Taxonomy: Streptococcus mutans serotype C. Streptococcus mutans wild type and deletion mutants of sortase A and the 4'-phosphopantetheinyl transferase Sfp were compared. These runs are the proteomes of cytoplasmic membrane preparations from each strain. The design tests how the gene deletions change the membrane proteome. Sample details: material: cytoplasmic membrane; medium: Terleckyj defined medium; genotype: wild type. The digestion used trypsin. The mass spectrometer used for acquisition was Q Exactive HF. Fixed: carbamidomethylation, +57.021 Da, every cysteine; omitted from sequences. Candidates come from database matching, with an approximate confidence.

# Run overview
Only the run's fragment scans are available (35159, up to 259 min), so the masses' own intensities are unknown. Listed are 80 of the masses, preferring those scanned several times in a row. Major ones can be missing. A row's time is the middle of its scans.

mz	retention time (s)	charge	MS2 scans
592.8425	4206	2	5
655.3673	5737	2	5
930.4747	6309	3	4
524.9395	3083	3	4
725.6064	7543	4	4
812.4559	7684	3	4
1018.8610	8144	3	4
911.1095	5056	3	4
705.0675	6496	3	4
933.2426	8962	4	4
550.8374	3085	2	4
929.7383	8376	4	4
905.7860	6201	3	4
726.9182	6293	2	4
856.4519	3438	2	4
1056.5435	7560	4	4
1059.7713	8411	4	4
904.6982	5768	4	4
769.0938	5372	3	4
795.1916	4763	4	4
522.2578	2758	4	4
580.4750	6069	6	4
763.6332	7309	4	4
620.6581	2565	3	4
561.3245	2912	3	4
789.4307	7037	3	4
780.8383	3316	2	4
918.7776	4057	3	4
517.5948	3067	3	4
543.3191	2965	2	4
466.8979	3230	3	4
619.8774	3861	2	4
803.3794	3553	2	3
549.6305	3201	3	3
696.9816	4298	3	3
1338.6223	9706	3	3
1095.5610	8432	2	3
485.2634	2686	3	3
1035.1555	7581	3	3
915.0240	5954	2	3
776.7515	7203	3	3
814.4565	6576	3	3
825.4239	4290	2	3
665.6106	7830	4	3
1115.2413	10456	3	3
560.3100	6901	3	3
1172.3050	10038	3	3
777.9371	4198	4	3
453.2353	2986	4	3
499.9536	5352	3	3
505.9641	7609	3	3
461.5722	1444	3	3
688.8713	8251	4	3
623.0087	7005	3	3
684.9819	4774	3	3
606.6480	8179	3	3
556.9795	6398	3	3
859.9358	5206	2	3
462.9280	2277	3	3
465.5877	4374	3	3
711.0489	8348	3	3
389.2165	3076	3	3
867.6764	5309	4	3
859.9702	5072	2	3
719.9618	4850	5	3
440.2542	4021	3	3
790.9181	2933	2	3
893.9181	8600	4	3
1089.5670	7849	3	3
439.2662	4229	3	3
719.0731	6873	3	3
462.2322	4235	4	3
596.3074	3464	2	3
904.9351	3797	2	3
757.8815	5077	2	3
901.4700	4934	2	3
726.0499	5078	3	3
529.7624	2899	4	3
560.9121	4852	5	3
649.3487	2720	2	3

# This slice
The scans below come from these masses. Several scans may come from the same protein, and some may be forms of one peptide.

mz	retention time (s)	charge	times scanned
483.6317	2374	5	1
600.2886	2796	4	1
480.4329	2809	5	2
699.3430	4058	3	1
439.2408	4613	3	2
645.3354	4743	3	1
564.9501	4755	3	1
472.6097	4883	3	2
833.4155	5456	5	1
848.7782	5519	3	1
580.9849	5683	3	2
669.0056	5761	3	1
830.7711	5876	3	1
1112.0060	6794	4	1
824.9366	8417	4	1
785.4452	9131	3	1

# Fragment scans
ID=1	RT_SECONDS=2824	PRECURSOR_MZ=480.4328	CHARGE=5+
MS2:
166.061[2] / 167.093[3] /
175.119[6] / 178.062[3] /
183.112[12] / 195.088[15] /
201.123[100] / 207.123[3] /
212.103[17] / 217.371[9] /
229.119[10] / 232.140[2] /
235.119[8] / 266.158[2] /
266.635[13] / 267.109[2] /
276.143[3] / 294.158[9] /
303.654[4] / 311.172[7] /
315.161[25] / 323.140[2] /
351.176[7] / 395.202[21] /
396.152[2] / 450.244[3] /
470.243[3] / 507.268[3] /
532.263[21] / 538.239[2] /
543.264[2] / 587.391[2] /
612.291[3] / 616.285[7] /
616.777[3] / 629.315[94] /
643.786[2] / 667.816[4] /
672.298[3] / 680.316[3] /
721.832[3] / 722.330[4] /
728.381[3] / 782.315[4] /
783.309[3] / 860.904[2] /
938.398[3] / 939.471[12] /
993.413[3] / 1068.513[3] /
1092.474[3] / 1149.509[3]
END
Suggested sequence: DLVGHGVGPTMHEEPNVPHYGR
Est. probability: 0.99
Protein: Methionine aminopeptidase (map, A0AAX1K346)
Annotated peaks: 167.093 is GH-CO internal | 175.119 is y1 | 195.088 is GH internal | 201.123 is a2 | 207.123 is PH-CO internal | 212.103 is PN internal | 229.119 is b2 | 232.140 is y2 | 235.119 is PH internal | 266.635 is y4++ | 267.109 is HE internal | 294.158 is VGH internal | 311.172 is PNV internal | 315.161 is y5++ | 351.176 is VGHG internal | 395.202 is y3 | 396.152 is HEE internal | 470.243 is y8++ | 532.263 is y4 | 612.291 is y5-NH3 | 629.315 is y5 | 667.816 is y11++ | 728.381 is y6 | 860.904 is y15++ | 939.471 is y8 | 1068.513 is y9

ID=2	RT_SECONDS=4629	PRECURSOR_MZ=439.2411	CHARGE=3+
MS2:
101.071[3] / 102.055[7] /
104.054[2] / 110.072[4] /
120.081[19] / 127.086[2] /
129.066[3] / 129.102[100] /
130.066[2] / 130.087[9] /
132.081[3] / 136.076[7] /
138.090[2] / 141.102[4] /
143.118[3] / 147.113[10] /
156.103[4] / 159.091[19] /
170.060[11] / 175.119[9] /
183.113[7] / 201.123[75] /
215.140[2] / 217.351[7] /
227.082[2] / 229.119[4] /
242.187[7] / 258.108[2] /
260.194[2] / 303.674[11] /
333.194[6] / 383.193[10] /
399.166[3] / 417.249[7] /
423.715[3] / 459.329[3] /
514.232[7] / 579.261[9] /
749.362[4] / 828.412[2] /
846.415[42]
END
Suggested sequence: DLIKPGLDMWK
Est. probability: 0.99
Protein: Methionine aminopeptidase (map, A0AAX1K346)
Annotated peaks: 104.054 is immonium M | 129.102 is y1-H2O | 130.087 is y1-NH3 | 147.113 is y1 | 159.091 is immonium W | 201.123 is a2 | 229.119 is b2 | 242.187 is IK internal | 333.194 is y2 | 383.193 is PGLD internal | 423.715 is y7++ | 514.232 is PGLDM internal | 579.261 is y4 | 749.362 is y6 | 828.412 is y7-H2O | 846.415 is y7

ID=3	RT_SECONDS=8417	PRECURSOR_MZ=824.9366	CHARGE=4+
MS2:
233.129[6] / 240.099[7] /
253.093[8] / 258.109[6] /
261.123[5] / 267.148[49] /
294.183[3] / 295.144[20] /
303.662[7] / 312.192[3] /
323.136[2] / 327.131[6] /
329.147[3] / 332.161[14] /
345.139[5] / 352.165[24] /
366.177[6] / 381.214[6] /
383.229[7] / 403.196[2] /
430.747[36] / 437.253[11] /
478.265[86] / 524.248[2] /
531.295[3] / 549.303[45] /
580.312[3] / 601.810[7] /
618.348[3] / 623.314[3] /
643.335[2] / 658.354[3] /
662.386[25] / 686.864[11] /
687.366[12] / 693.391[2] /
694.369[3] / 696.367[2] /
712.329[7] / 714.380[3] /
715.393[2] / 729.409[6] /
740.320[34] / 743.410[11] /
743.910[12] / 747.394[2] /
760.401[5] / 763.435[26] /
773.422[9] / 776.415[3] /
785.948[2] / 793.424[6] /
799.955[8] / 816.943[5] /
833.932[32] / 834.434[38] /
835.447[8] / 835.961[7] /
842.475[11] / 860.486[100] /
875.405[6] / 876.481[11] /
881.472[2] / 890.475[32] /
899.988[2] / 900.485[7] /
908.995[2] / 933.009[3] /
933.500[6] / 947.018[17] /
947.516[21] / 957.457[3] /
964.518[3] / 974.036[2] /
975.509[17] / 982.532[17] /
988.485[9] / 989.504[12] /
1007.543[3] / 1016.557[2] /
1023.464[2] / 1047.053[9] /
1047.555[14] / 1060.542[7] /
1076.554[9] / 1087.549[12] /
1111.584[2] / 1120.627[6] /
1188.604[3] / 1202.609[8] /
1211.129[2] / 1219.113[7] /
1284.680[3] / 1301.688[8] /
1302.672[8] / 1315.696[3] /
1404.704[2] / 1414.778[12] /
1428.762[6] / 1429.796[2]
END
Suggested sequence: FFGIGESHLVTLLHDLIAEQTDPTIAPYAK
Est. probability: 0.99
Protein: Putative competence-damage inducible protein (cinA, Q8DRX2)
Annotated peaks: 233.129 is PY-CO internal | 240.099 is EQ-H2O internal | 253.093 is HD internal | 258.109 is EQ internal | 261.123 is PY internal | 267.148 is a2 | 294.183 is PTI-H2O internal | 295.144 is b2 | 312.192 is PTI internal | 327.131 is QTD-H2O internal | 329.147 is AEQ internal | 332.161 is APY internal | 345.139 is QTD internal | 352.165 is b3 | 366.177 is LHD internal | 381.214 is y3 | 383.229 is PTIA internal | 403.196 is APYA internal | 430.747 is y8++ | 437.253 is SHLV internal | 478.265 is y4 | 549.303 is y5 | 662.386 is y6 | 763.435 is y7 | 776.415 is b14++ | 833.932 is b15++ | 834.434 is b15++ isotope | 842.475 is y8-H2O | 860.486 is y8 | 875.405 is b8 | 881.472 is b16-H2O++ | 890.475 is b16++ | 947.018 is b17++ | 947.516 is b17++ isotope | 975.509 is y9 | 982.532 is b18++ | 988.485 is b9 | 1047.053 is b19++ | 1047.555 is b19++ isotope | 1076.554 is y10 | 1087.549 is b10 | 1188.604 is b11 | 1219.113 is b22++ | 1301.688 is b12 | 1404.704 is y13 | 1414.778 is b13

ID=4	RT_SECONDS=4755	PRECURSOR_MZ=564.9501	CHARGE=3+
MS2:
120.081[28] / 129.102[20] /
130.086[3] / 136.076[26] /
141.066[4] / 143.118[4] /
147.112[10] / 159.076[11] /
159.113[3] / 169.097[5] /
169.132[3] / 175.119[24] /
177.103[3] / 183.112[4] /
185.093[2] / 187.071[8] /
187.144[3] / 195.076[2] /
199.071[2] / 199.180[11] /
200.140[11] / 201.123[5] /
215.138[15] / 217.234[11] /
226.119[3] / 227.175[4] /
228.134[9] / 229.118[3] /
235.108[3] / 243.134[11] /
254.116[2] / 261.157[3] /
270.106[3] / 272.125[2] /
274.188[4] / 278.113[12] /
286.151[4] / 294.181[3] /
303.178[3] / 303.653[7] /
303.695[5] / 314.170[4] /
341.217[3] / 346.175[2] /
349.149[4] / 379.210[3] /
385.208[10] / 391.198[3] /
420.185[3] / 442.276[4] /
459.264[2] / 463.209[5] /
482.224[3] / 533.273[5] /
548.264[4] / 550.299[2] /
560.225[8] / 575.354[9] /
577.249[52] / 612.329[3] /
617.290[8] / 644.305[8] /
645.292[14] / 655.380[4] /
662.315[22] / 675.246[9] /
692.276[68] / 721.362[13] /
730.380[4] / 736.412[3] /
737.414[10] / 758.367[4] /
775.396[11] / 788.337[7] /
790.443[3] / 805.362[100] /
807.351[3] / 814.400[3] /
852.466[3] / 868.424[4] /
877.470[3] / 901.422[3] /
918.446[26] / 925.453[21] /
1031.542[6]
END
Suggested sequence: IEAAYNLLLDNCQR
Est. probability: 0.99
Protein: DNA methylase adenine-specific domain-containing protein (SMU_1979c, Q8DS56)
Annotated peaks: 136.076 is immonium Y | 175.119 is y1 | 199.180 is LL-CO internal | 200.140 is NL-CO internal | 201.123 is LD-CO internal | 215.138 is a2 | 227.175 is LL internal | 228.134 is NL internal | 229.118 is LD internal | 235.108 is AY internal | 243.134 is b2 | 254.116 is EAA-H2O internal | 272.125 is EAA internal | 278.113 is YN internal | 286.151 is y2-NH3 | 303.178 is y2 | 314.170 is b3 | 341.217 is NLL internal | 349.149 is AYN internal | 385.208 is b4 | 391.198 is YNL internal | 420.185 is AAYN internal | 463.209 is y3 | 560.225 is y4-NH3 | 577.249 is y4 | 644.305 is b6-H2O | 645.292 is b6-NH3 | 662.315 is b6 | 675.246 is y5-NH3 | 692.276 is y5 | 758.367 is b7-NH3 | 775.396 is b7 | 788.337 is y6-NH3 | 805.362 is y6 | 901.422 is y7-NH3 | 918.446 is y7
Apparently also in the isolation window: GEKVQLIGFGNFEVR/3 at m/z 564.97, with 187.071 is b2 | 274.188 is y2 | 550.299 is y4 | 655.380 is b6 | 721.362 is y6 | 925.453 is y8

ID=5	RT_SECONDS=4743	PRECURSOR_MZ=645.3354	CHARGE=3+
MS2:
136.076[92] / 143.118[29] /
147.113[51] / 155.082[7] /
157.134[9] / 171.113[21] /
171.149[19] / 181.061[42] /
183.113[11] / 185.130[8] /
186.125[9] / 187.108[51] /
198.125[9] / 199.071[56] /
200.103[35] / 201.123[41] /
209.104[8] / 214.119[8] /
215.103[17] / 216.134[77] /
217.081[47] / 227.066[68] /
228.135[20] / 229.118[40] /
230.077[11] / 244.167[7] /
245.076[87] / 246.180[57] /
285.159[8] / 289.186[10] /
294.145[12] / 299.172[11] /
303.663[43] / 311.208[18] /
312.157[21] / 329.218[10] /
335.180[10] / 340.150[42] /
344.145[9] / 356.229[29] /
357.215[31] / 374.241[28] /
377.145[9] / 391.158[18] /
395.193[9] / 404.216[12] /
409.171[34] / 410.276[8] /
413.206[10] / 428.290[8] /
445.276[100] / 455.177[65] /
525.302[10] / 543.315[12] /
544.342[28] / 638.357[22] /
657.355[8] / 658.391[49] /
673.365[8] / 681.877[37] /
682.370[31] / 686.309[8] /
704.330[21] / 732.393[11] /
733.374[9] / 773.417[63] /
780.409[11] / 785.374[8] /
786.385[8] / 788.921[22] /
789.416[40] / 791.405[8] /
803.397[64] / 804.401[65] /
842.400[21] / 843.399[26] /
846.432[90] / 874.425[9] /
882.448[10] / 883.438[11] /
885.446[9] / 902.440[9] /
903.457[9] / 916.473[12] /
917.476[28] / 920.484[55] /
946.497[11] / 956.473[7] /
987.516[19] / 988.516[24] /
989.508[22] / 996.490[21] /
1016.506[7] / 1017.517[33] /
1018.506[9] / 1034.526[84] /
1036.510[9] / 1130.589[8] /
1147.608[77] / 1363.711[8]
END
Suggested sequence: EDLDVSKLNFDNVAQVK
Est. probability: 0.99
Protein: Methionine aminopeptidase (map, A0AAX1K346)
Annotated peaks: 143.118 is VA-CO internal | 147.113 is y1 | 171.113 is VA internal | 186.125 is NV-CO internal | 187.108 is VS internal | 198.125 is SK-H2O internal | 200.103 is AQ internal | 201.123 is DL-CO internal | 214.119 is NV internal | 215.103 is DV internal | 216.134 is SK internal | 217.081 is a2 | 227.066 is b2-H2O | 228.135 is LN internal | 229.118 is DL internal | 230.077 is DN internal | 245.076 is b2 | 246.180 is y2 | 285.159 is NVA internal | 299.172 is VAQ internal | 311.208 is SKL-H2O internal | 329.218 is SKL internal | 340.150 is b3-H2O | 344.145 is DLD internal | 356.229 is y3-H2O | 357.215 is y3-NH3 | 374.241 is y3 | 377.145 is NFD internal | 428.290 is VSKL internal | 445.276 is y4 | 455.177 is b4-H2O | 544.342 is y5 | 638.357 is y11++ | 658.391 is y6 | 673.365 is y12-NH3++ | 681.877 is y12++ | 773.417 is y7 | 780.409 is y14-NH3++ | 788.921 is y14++ | 882.448 is b8-H2O | 883.438 is b8-NH3 | 885.446 is b16-H2O++ | 903.457 is y8-NH3 | 920.484 is y8 | 996.490 is b9-H2O | 1016.506 is y9-H2O | 1034.526 is y9 | 1130.589 is y10-NH3 | 1147.608 is y10
Apparently also in the isolation window: DFKPDTVIAVGGGSALDAAK/3 at m/z 644.68, with 289.186 is y3 | 404.216 is y4 | 704.330 is b6 | 732.393 is y8 | 789.416 is y9 | 803.397 is b7 | 846.432 is y10 | 916.473 is b8 | 987.516 is b9

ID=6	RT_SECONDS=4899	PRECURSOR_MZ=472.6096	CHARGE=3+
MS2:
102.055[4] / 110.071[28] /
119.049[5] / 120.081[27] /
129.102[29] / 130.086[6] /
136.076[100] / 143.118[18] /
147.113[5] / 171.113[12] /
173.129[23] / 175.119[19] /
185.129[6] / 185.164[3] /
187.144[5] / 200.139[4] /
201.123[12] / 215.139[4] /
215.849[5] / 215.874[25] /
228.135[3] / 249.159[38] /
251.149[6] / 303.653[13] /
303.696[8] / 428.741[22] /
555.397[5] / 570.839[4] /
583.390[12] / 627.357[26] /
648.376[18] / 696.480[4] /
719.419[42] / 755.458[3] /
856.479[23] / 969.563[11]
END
Suggested sequence: YIAVLHAFNLVR
Est. probability: 0.90
Protein: Putative competence-damage inducible protein (cinA, Q8DRX2)
Annotated peaks: 110.071 is immonium H | 120.081 is immonium F | 136.076 is immonium Y | 143.118 is AV-CO internal | 171.113 is AV internal | 175.119 is y1 | 185.129 is IA internal | 200.139 is NL-CO internal | 228.135 is NL internal | 249.159 is a2 | 251.149 is LH internal | 428.741 is y7++ | 648.376 is y5 | 719.419 is y6 | 856.479 is y7 | 969.563 is y8

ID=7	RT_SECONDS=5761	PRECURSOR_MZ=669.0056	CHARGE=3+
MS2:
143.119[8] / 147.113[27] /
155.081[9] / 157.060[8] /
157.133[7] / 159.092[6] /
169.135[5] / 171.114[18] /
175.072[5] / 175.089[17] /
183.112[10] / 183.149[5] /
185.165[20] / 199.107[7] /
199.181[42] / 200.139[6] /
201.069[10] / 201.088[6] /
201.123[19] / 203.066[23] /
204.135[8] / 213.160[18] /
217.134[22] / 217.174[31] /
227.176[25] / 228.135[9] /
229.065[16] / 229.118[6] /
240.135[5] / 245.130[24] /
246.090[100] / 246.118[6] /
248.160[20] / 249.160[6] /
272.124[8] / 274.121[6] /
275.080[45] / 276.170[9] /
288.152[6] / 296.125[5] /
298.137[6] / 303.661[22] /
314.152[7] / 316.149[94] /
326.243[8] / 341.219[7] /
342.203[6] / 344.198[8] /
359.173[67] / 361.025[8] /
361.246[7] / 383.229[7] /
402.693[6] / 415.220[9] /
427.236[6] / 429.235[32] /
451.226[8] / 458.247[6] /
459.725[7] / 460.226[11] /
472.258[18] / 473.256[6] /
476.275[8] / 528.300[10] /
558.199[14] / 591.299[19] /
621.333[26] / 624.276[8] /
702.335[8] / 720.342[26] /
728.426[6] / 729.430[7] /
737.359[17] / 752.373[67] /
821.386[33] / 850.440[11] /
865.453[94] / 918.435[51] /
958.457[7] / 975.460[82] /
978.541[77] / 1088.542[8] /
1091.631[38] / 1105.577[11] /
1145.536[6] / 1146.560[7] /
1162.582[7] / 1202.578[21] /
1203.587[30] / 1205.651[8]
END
Suggested sequence: SDLIVLCGGLGPTEDDLTK isolated at M+2
Est. probability: 0.99
Protein: Putative competence-damage inducible protein (cinA, Q8DRX2)
Annotated peaks: 147.113 is y1 | 175.072 is a2 | 203.066 is b2 | 228.135 is GGL internal | 248.160 is y2 | 275.080 is CGG internal | 288.152 is a3 | 298.137 is b3-H2O | 316.149 is b3 | 326.243 is LIV internal | 342.203 is DLI internal | 361.246 is y3 | 429.235 is b4 | 459.725 is y8++ | 460.226 is y8++ isotope | 476.275 is y4 | 528.300 is b5 | 591.299 is y5 | 702.335 is y6-H2O | 720.342 is y6 | 821.386 is y7 | 918.435 is y8 | 975.460 is y9 | 1088.542 is y10 | 1202.578 is y12 | 1203.587 is y12 isotope

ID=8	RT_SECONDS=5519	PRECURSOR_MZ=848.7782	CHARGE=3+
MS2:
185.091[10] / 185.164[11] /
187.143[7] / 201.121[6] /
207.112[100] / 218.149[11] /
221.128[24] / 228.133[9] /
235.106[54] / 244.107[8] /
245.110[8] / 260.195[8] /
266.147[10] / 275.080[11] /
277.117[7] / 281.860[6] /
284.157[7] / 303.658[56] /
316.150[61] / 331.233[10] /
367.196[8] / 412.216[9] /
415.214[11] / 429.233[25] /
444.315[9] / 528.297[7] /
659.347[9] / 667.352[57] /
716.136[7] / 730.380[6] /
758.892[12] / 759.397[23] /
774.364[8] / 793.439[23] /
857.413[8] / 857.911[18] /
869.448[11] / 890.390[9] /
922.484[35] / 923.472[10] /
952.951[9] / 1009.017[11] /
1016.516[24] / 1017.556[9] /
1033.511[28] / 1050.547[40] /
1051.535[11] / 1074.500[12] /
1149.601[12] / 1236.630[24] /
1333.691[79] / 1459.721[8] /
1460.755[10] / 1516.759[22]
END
Suggested sequence: SDLIVLCGGLGPTEDDLTKQTLAK
Est. probability: 0.90
Protein: Putative competence-damage inducible protein (cinA, Q8DRX2)
Annotated peaks: 201.121 is y2-NH3 | 218.149 is y2 | 316.150 is b3 | 331.233 is y3 | 429.233 is b4 | 528.297 is b5 | 730.380 is y13++ | 758.892 is y14++ | 1009.017 is y19++ | 1516.759 is y14

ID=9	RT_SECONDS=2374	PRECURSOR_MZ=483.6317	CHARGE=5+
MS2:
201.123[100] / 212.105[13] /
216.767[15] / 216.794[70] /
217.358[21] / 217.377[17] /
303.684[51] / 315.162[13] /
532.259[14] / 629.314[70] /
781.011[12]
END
Against scan 1, the neutral mass is about 15.99 Da heavier. Shared peaks include scan 1's y4, y5 and y5++.
Suggested sequence: DLVGHGVGPTM[Oxidation]HEEPNVPHYGR
Est. probability: 0.60
Protein: Methionine aminopeptidase (map, A0AAX1K346), if the peptide is right
Annotated peaks: 201.123 is a2 | 212.105 is PN internal | 315.162 is y5++ | 532.259 is y4 | 629.314 is y5

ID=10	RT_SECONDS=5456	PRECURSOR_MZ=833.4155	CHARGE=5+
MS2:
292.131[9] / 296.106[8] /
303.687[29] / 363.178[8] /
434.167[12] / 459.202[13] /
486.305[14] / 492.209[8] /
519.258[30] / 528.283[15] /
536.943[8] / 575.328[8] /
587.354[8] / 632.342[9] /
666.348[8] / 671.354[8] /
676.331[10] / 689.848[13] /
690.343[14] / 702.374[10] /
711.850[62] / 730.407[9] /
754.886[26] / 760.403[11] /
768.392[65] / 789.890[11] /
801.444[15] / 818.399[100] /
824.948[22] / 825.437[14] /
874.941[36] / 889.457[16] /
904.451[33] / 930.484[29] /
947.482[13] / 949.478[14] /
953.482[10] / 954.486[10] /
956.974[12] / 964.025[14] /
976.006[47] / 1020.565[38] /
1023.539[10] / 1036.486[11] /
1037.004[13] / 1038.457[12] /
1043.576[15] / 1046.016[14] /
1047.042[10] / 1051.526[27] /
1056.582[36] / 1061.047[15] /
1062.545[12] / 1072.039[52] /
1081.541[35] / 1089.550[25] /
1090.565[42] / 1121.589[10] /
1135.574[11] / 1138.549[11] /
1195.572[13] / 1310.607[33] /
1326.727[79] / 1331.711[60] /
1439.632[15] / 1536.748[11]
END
Suggested sequence: LETQLHTHLYDALIEQNACYLGAEGADDFIKENNKK isolated at M+1
Est. probability: 0.90
Protein: DNA methylase adenine-specific domain-containing protein (SMU_1979c, Q8DS56)
Annotated peaks: 528.283 is b9-H2O++ | 676.331 is b11++ | 689.848 is y12++ | 690.343 is y12++ isotope | 711.850 is b12++ | 768.392 is b13++ | 789.890 is y14++ | 818.399 is y15++ | 874.941 is y16++ | 889.457 is b15++ | 953.482 is b16++ | 1036.486 is y18++ | 1046.016 is b18++

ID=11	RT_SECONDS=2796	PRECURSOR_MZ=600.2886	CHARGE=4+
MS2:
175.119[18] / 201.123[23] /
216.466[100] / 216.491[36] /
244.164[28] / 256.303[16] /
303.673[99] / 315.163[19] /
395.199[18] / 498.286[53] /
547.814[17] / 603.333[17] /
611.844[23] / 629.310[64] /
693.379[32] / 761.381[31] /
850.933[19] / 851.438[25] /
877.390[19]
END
Same neutral mass as scan 1, at another charge and at about the same time. The peaks in common include that scan's y1, y3, y5 and y5++.
Suggested sequence: DLVGHGVGPTMHEEPNVPHYGR
Est. probability: 0.60
Protein: Methionine aminopeptidase (map, A0AAX1K346), if the peptide is right
Annotated peaks: 175.119 is y1 | 201.123 is a2 | 315.163 is y5++ | 395.199 is y3 | 629.310 is y5

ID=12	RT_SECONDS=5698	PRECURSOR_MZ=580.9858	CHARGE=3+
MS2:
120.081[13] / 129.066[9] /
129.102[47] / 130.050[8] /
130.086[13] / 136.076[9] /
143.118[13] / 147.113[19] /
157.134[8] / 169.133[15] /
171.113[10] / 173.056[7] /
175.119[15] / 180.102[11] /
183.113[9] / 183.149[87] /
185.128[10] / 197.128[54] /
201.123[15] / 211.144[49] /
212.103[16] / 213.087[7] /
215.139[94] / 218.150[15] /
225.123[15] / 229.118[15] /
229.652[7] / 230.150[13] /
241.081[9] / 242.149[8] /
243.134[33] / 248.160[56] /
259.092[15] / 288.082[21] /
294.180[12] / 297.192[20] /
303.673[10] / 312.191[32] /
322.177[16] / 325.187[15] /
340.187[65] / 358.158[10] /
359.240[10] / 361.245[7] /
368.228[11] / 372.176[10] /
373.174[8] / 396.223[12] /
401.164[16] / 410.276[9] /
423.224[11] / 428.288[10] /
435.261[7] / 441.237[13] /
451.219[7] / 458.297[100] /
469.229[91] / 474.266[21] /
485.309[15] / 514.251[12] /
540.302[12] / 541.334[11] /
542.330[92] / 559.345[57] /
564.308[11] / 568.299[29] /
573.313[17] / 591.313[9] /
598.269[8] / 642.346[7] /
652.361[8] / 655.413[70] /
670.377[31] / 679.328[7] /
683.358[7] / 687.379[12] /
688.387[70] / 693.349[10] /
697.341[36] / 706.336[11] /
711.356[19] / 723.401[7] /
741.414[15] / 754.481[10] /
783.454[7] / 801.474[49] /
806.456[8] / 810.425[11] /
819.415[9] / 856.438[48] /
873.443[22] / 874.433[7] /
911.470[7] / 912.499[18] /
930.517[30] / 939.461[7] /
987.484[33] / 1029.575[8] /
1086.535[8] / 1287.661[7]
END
Suggested sequence: DGDLLKVDMVLGGPIAK
Est. probability: 0.90
Protein: Methionine aminopeptidase (map, A0AAX1K346)
Annotated peaks: 129.102 is y1-H2O | 130.086 is y1-NH3 | 147.113 is y1 | 173.056 is b2 | 201.123 is y2-NH3 | 212.103 is GGP internal | 218.150 is y2 | 288.082 is b3 | 325.187 is LGGP internal | 373.174 is a4 | 401.164 is b4 | 410.276 is y4-H2O | 428.288 is y4 | 485.309 is y5 | 514.251 is b5 | 542.330 is y6 | 591.313 is b11-H2O++ | 642.346 is b6 | 655.413 is y7 | 723.401 is b7-H2O | 741.414 is b7 | 754.481 is y8 | 856.438 is b8 | 987.484 is b9
Apparently also in the isolation window: ELPLEEVEIETPITK/3 at m/z 580.65, with 243.134 is b2 | 248.160 is y2 | 340.187 is b3 | 361.245 is y3 | 458.297 is y4 | 559.345 is y5 | 688.387 is y6 | 711.356 is b6 | 801.474 is y7 | 810.425 is b7 | 930.517 is y8 | 939.461 is b8 | 1287.661 is y11

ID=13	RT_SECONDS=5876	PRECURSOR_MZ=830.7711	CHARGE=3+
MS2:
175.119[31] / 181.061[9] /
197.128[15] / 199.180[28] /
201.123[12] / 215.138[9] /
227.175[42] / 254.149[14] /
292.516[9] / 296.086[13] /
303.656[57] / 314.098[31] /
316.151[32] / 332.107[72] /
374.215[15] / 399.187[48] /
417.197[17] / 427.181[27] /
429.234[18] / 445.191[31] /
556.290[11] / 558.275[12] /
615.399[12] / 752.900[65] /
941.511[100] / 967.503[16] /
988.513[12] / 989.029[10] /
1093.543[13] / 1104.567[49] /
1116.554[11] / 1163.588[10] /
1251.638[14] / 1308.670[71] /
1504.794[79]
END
Suggested sequence: ESDIIISDLPVGFYPNDKIAQR
Est. probability: 0.99
Protein: DNA methylase adenine-specific domain-containing protein (SMU_1979c, Q8DS56)
Annotated peaks: 175.119 is y1 | 197.128 is PV internal | 199.180 is II-CO internal | 201.123 is IS internal | 227.175 is II internal | 254.149 is PVG internal | 314.098 is b3-H2O | 316.151 is SDI internal | 332.107 is b3 | 374.215 is y3 | 417.197 is a4 | 427.181 is b4-H2O | 429.234 is SDII internal | 445.191 is b4 | 558.275 is b5 | 615.399 is y5 | 752.900 is y13++ | 941.511 is y8 | 1104.567 is y9 | 1251.638 is y10 | 1308.670 is y11 | 1504.794 is y13

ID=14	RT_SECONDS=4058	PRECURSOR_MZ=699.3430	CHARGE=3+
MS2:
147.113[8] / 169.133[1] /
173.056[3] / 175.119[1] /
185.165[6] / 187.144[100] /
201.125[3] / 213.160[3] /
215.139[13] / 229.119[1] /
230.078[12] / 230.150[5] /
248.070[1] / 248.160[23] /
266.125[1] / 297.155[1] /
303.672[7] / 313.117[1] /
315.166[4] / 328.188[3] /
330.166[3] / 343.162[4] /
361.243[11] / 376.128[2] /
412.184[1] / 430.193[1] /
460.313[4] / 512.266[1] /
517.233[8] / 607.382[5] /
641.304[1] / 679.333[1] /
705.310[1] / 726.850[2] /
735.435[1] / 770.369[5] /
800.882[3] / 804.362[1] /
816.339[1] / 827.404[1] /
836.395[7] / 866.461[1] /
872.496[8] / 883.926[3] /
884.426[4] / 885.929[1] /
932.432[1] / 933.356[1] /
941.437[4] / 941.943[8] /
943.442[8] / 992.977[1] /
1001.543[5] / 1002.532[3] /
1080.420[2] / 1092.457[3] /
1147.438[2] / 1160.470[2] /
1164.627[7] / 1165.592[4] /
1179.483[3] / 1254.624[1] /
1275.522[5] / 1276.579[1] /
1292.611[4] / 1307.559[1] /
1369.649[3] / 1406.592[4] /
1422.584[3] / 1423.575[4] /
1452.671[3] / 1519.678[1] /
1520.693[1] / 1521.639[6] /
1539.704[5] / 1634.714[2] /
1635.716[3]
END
Suggested sequence: TLDGGLSCQYEHQFVITK
Est. probability: 0.99
Protein: Methionine aminopeptidase (map, A0AAX1K346)
Annotated peaks: 147.113 is y1 | 173.056 is DG internal | 185.165 is VI-CO internal | 187.144 is a2 | 201.125 is LS internal | 213.160 is VI internal | 215.139 is b2 | 229.119 is LD internal | 230.078 is DGG internal | 230.150 is y2-H2O | 248.070 is SC internal | 248.160 is y2 | 266.125 is HQ internal | 315.166 is GGLS internal | 330.166 is b3 | 343.162 is LDGG internal | 361.243 is y3 | 376.128 is SCQ internal | 460.313 is y4 | 607.382 is y5 | 726.850 is y11++ | 735.435 is y6 | 770.369 is y12++ | 804.362 is b8 | 872.496 is y7 | 883.926 is y15++ | 884.426 is y15++ isotope | 941.437 is y16++ | 941.943 is y16++ isotope | 1001.543 is y8 | 1164.627 is y9 | 1452.671 is y11 | 1539.704 is y12

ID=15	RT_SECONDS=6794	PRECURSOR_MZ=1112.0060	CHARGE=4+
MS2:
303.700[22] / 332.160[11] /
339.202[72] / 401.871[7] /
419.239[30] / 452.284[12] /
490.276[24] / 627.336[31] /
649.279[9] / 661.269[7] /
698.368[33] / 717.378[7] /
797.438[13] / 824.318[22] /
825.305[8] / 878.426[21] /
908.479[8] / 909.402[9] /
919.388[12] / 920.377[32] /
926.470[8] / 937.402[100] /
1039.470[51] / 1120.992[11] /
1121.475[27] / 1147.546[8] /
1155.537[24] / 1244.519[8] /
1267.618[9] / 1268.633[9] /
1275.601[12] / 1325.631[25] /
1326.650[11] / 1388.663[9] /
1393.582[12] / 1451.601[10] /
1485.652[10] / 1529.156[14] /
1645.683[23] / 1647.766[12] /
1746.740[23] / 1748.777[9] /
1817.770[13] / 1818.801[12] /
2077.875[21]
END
Suggested sequence: CKEENYLPLQIGVDGQ[Deamidated]LMDYPYATCCGLNDEVAHAFPR
Est. probability: 0.60
Not ruled out: CKEENYLPLQIGVDGQLMDYPYATCCGLNDEVAHAFPR isolated at M+1, 0.30
The 1 Da shift has two readings: isotope or deamidation.
Protein: Methionine aminopeptidase (map, A0AAX1K346)
Annotated peaks, taking the likeliest candidate: 332.160 is PYA internal | 339.202 is PLQ internal | 419.239 is y3 | 452.284 is LPLQ internal | 490.276 is y4 | 627.336 is y5 | 661.269 is b5 | 698.368 is y6 | 797.438 is y7 | 824.318 is b6 | 908.479 is y8-H2O | 909.402 is y16++ | 919.388 is b7-H2O | 920.377 is b7-NH3 | 926.470 is y8 | 937.402 is b7 | 1039.470 is y18++ | 1120.992 is y19++ | 1147.546 is b9 | 1155.537 is y10 | 1268.633 is y11 | 1275.601 is b10 | 1388.663 is b11 | 1393.582 is y24++ | 1529.156 is y27++ | 1746.740 is y15 | 1817.770 is y16

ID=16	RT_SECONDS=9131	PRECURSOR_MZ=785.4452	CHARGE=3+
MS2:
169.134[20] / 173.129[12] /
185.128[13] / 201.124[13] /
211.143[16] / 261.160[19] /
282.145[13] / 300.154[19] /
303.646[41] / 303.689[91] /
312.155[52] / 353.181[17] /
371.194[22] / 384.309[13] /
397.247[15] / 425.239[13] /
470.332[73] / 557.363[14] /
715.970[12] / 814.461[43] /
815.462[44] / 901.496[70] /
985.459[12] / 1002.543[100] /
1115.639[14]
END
Suggested sequence: EGLAIFLAPVDLLTSEQSPLLK
Est. probability: 0.90
Protein: DNA methylase adenine-specific domain-containing protein (SMU_1979c, Q8DS56)
Annotated peaks: 185.128 is LA internal | 211.143 is PL internal | 261.160 is IF internal | 282.145 is b3-H2O | 300.154 is b3 | 312.155 is PVD internal | 353.181 is b4-H2O | 371.194 is b4 | 425.239 is PVDL internal | 470.332 is y4 | 557.363 is y5 | 814.461 is y7 | 815.462 is b8 | 901.496 is y8 | 1002.543 is y9

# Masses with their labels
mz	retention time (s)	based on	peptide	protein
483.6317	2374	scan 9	DLVGHGVGPTM[Oxidation]HEEPNVPHYGR (uncertain)	map, if the peptide is right
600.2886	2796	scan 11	DLVGHGVGPTMHEEPNVPHYGR (uncertain)	map, if the peptide is right
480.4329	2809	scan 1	DLVGHGVGPTMHEEPNVPHYGR	map
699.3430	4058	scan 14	TLDGGLSCQYEHQFVITK	map
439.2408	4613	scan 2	DLIKPGLDMWK	map
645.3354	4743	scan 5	EDLDVSKLNFDNVAQVK	map
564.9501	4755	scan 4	IEAAYNLLLDNCQR	DNA methylase adenine-specific domain-containing protein (Q8DS56)
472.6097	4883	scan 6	YIAVLHAFNLVR	cinA
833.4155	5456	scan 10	LETQLHTHLYDALIEQNACYLGAEGADDFIKENNKK isolated at M+1	DNA methylase adenine-specific domain-containing protein (Q8DS56)
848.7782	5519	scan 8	SDLIVLCGGLGPTEDDLTKQTLAK	cinA
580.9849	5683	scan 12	DGDLLKVDMVLGGPIAK	map
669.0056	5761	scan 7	SDLIVLCGGLGPTEDDLTK isolated at M+2	cinA
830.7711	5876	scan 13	ESDIIISDLPVGFYPNDKIAQR	DNA methylase adenine-specific domain-containing protein (Q8DS56)
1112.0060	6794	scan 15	CKEENYLPLQIGVDGQ[Deamidated]LMDYPYATCCGLNDEVAHAFPR (uncertain)	map
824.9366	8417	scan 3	FFGIGESHLVTLLHDLIAEQTDPTIAPYAK	cinA
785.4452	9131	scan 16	EGLAIFLAPVDLLTSEQSPLLK	DNA methylase adenine-specific domain-containing protein (Q8DS56)

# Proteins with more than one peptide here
- Scans 1, 2, 5, 12, 14 and 15: 6 peptides of Methionine aminopeptidase (map, A0AAX1K346). These scans cover residues 29-39, 48-85, 91-124, 195-216 and 254-271 of its 286 residues. Scans 9 and 11 may belong here too.
- Scans 3, 6, 7 and 8: 4 peptides of Putative competence-damage inducible protein (cinA, Q8DRX2). These scans cover residues 60-83, 183-212 and 397-408 of its 418 residues.
- Scans 4, 10, 13 and 16: 4 peptides of DNA methylase adenine-specific domain-containing protein (SMU_1979c, Q8DS56). These scans cover residues 6-55, 176-197 and 224-245 of its 317 residues.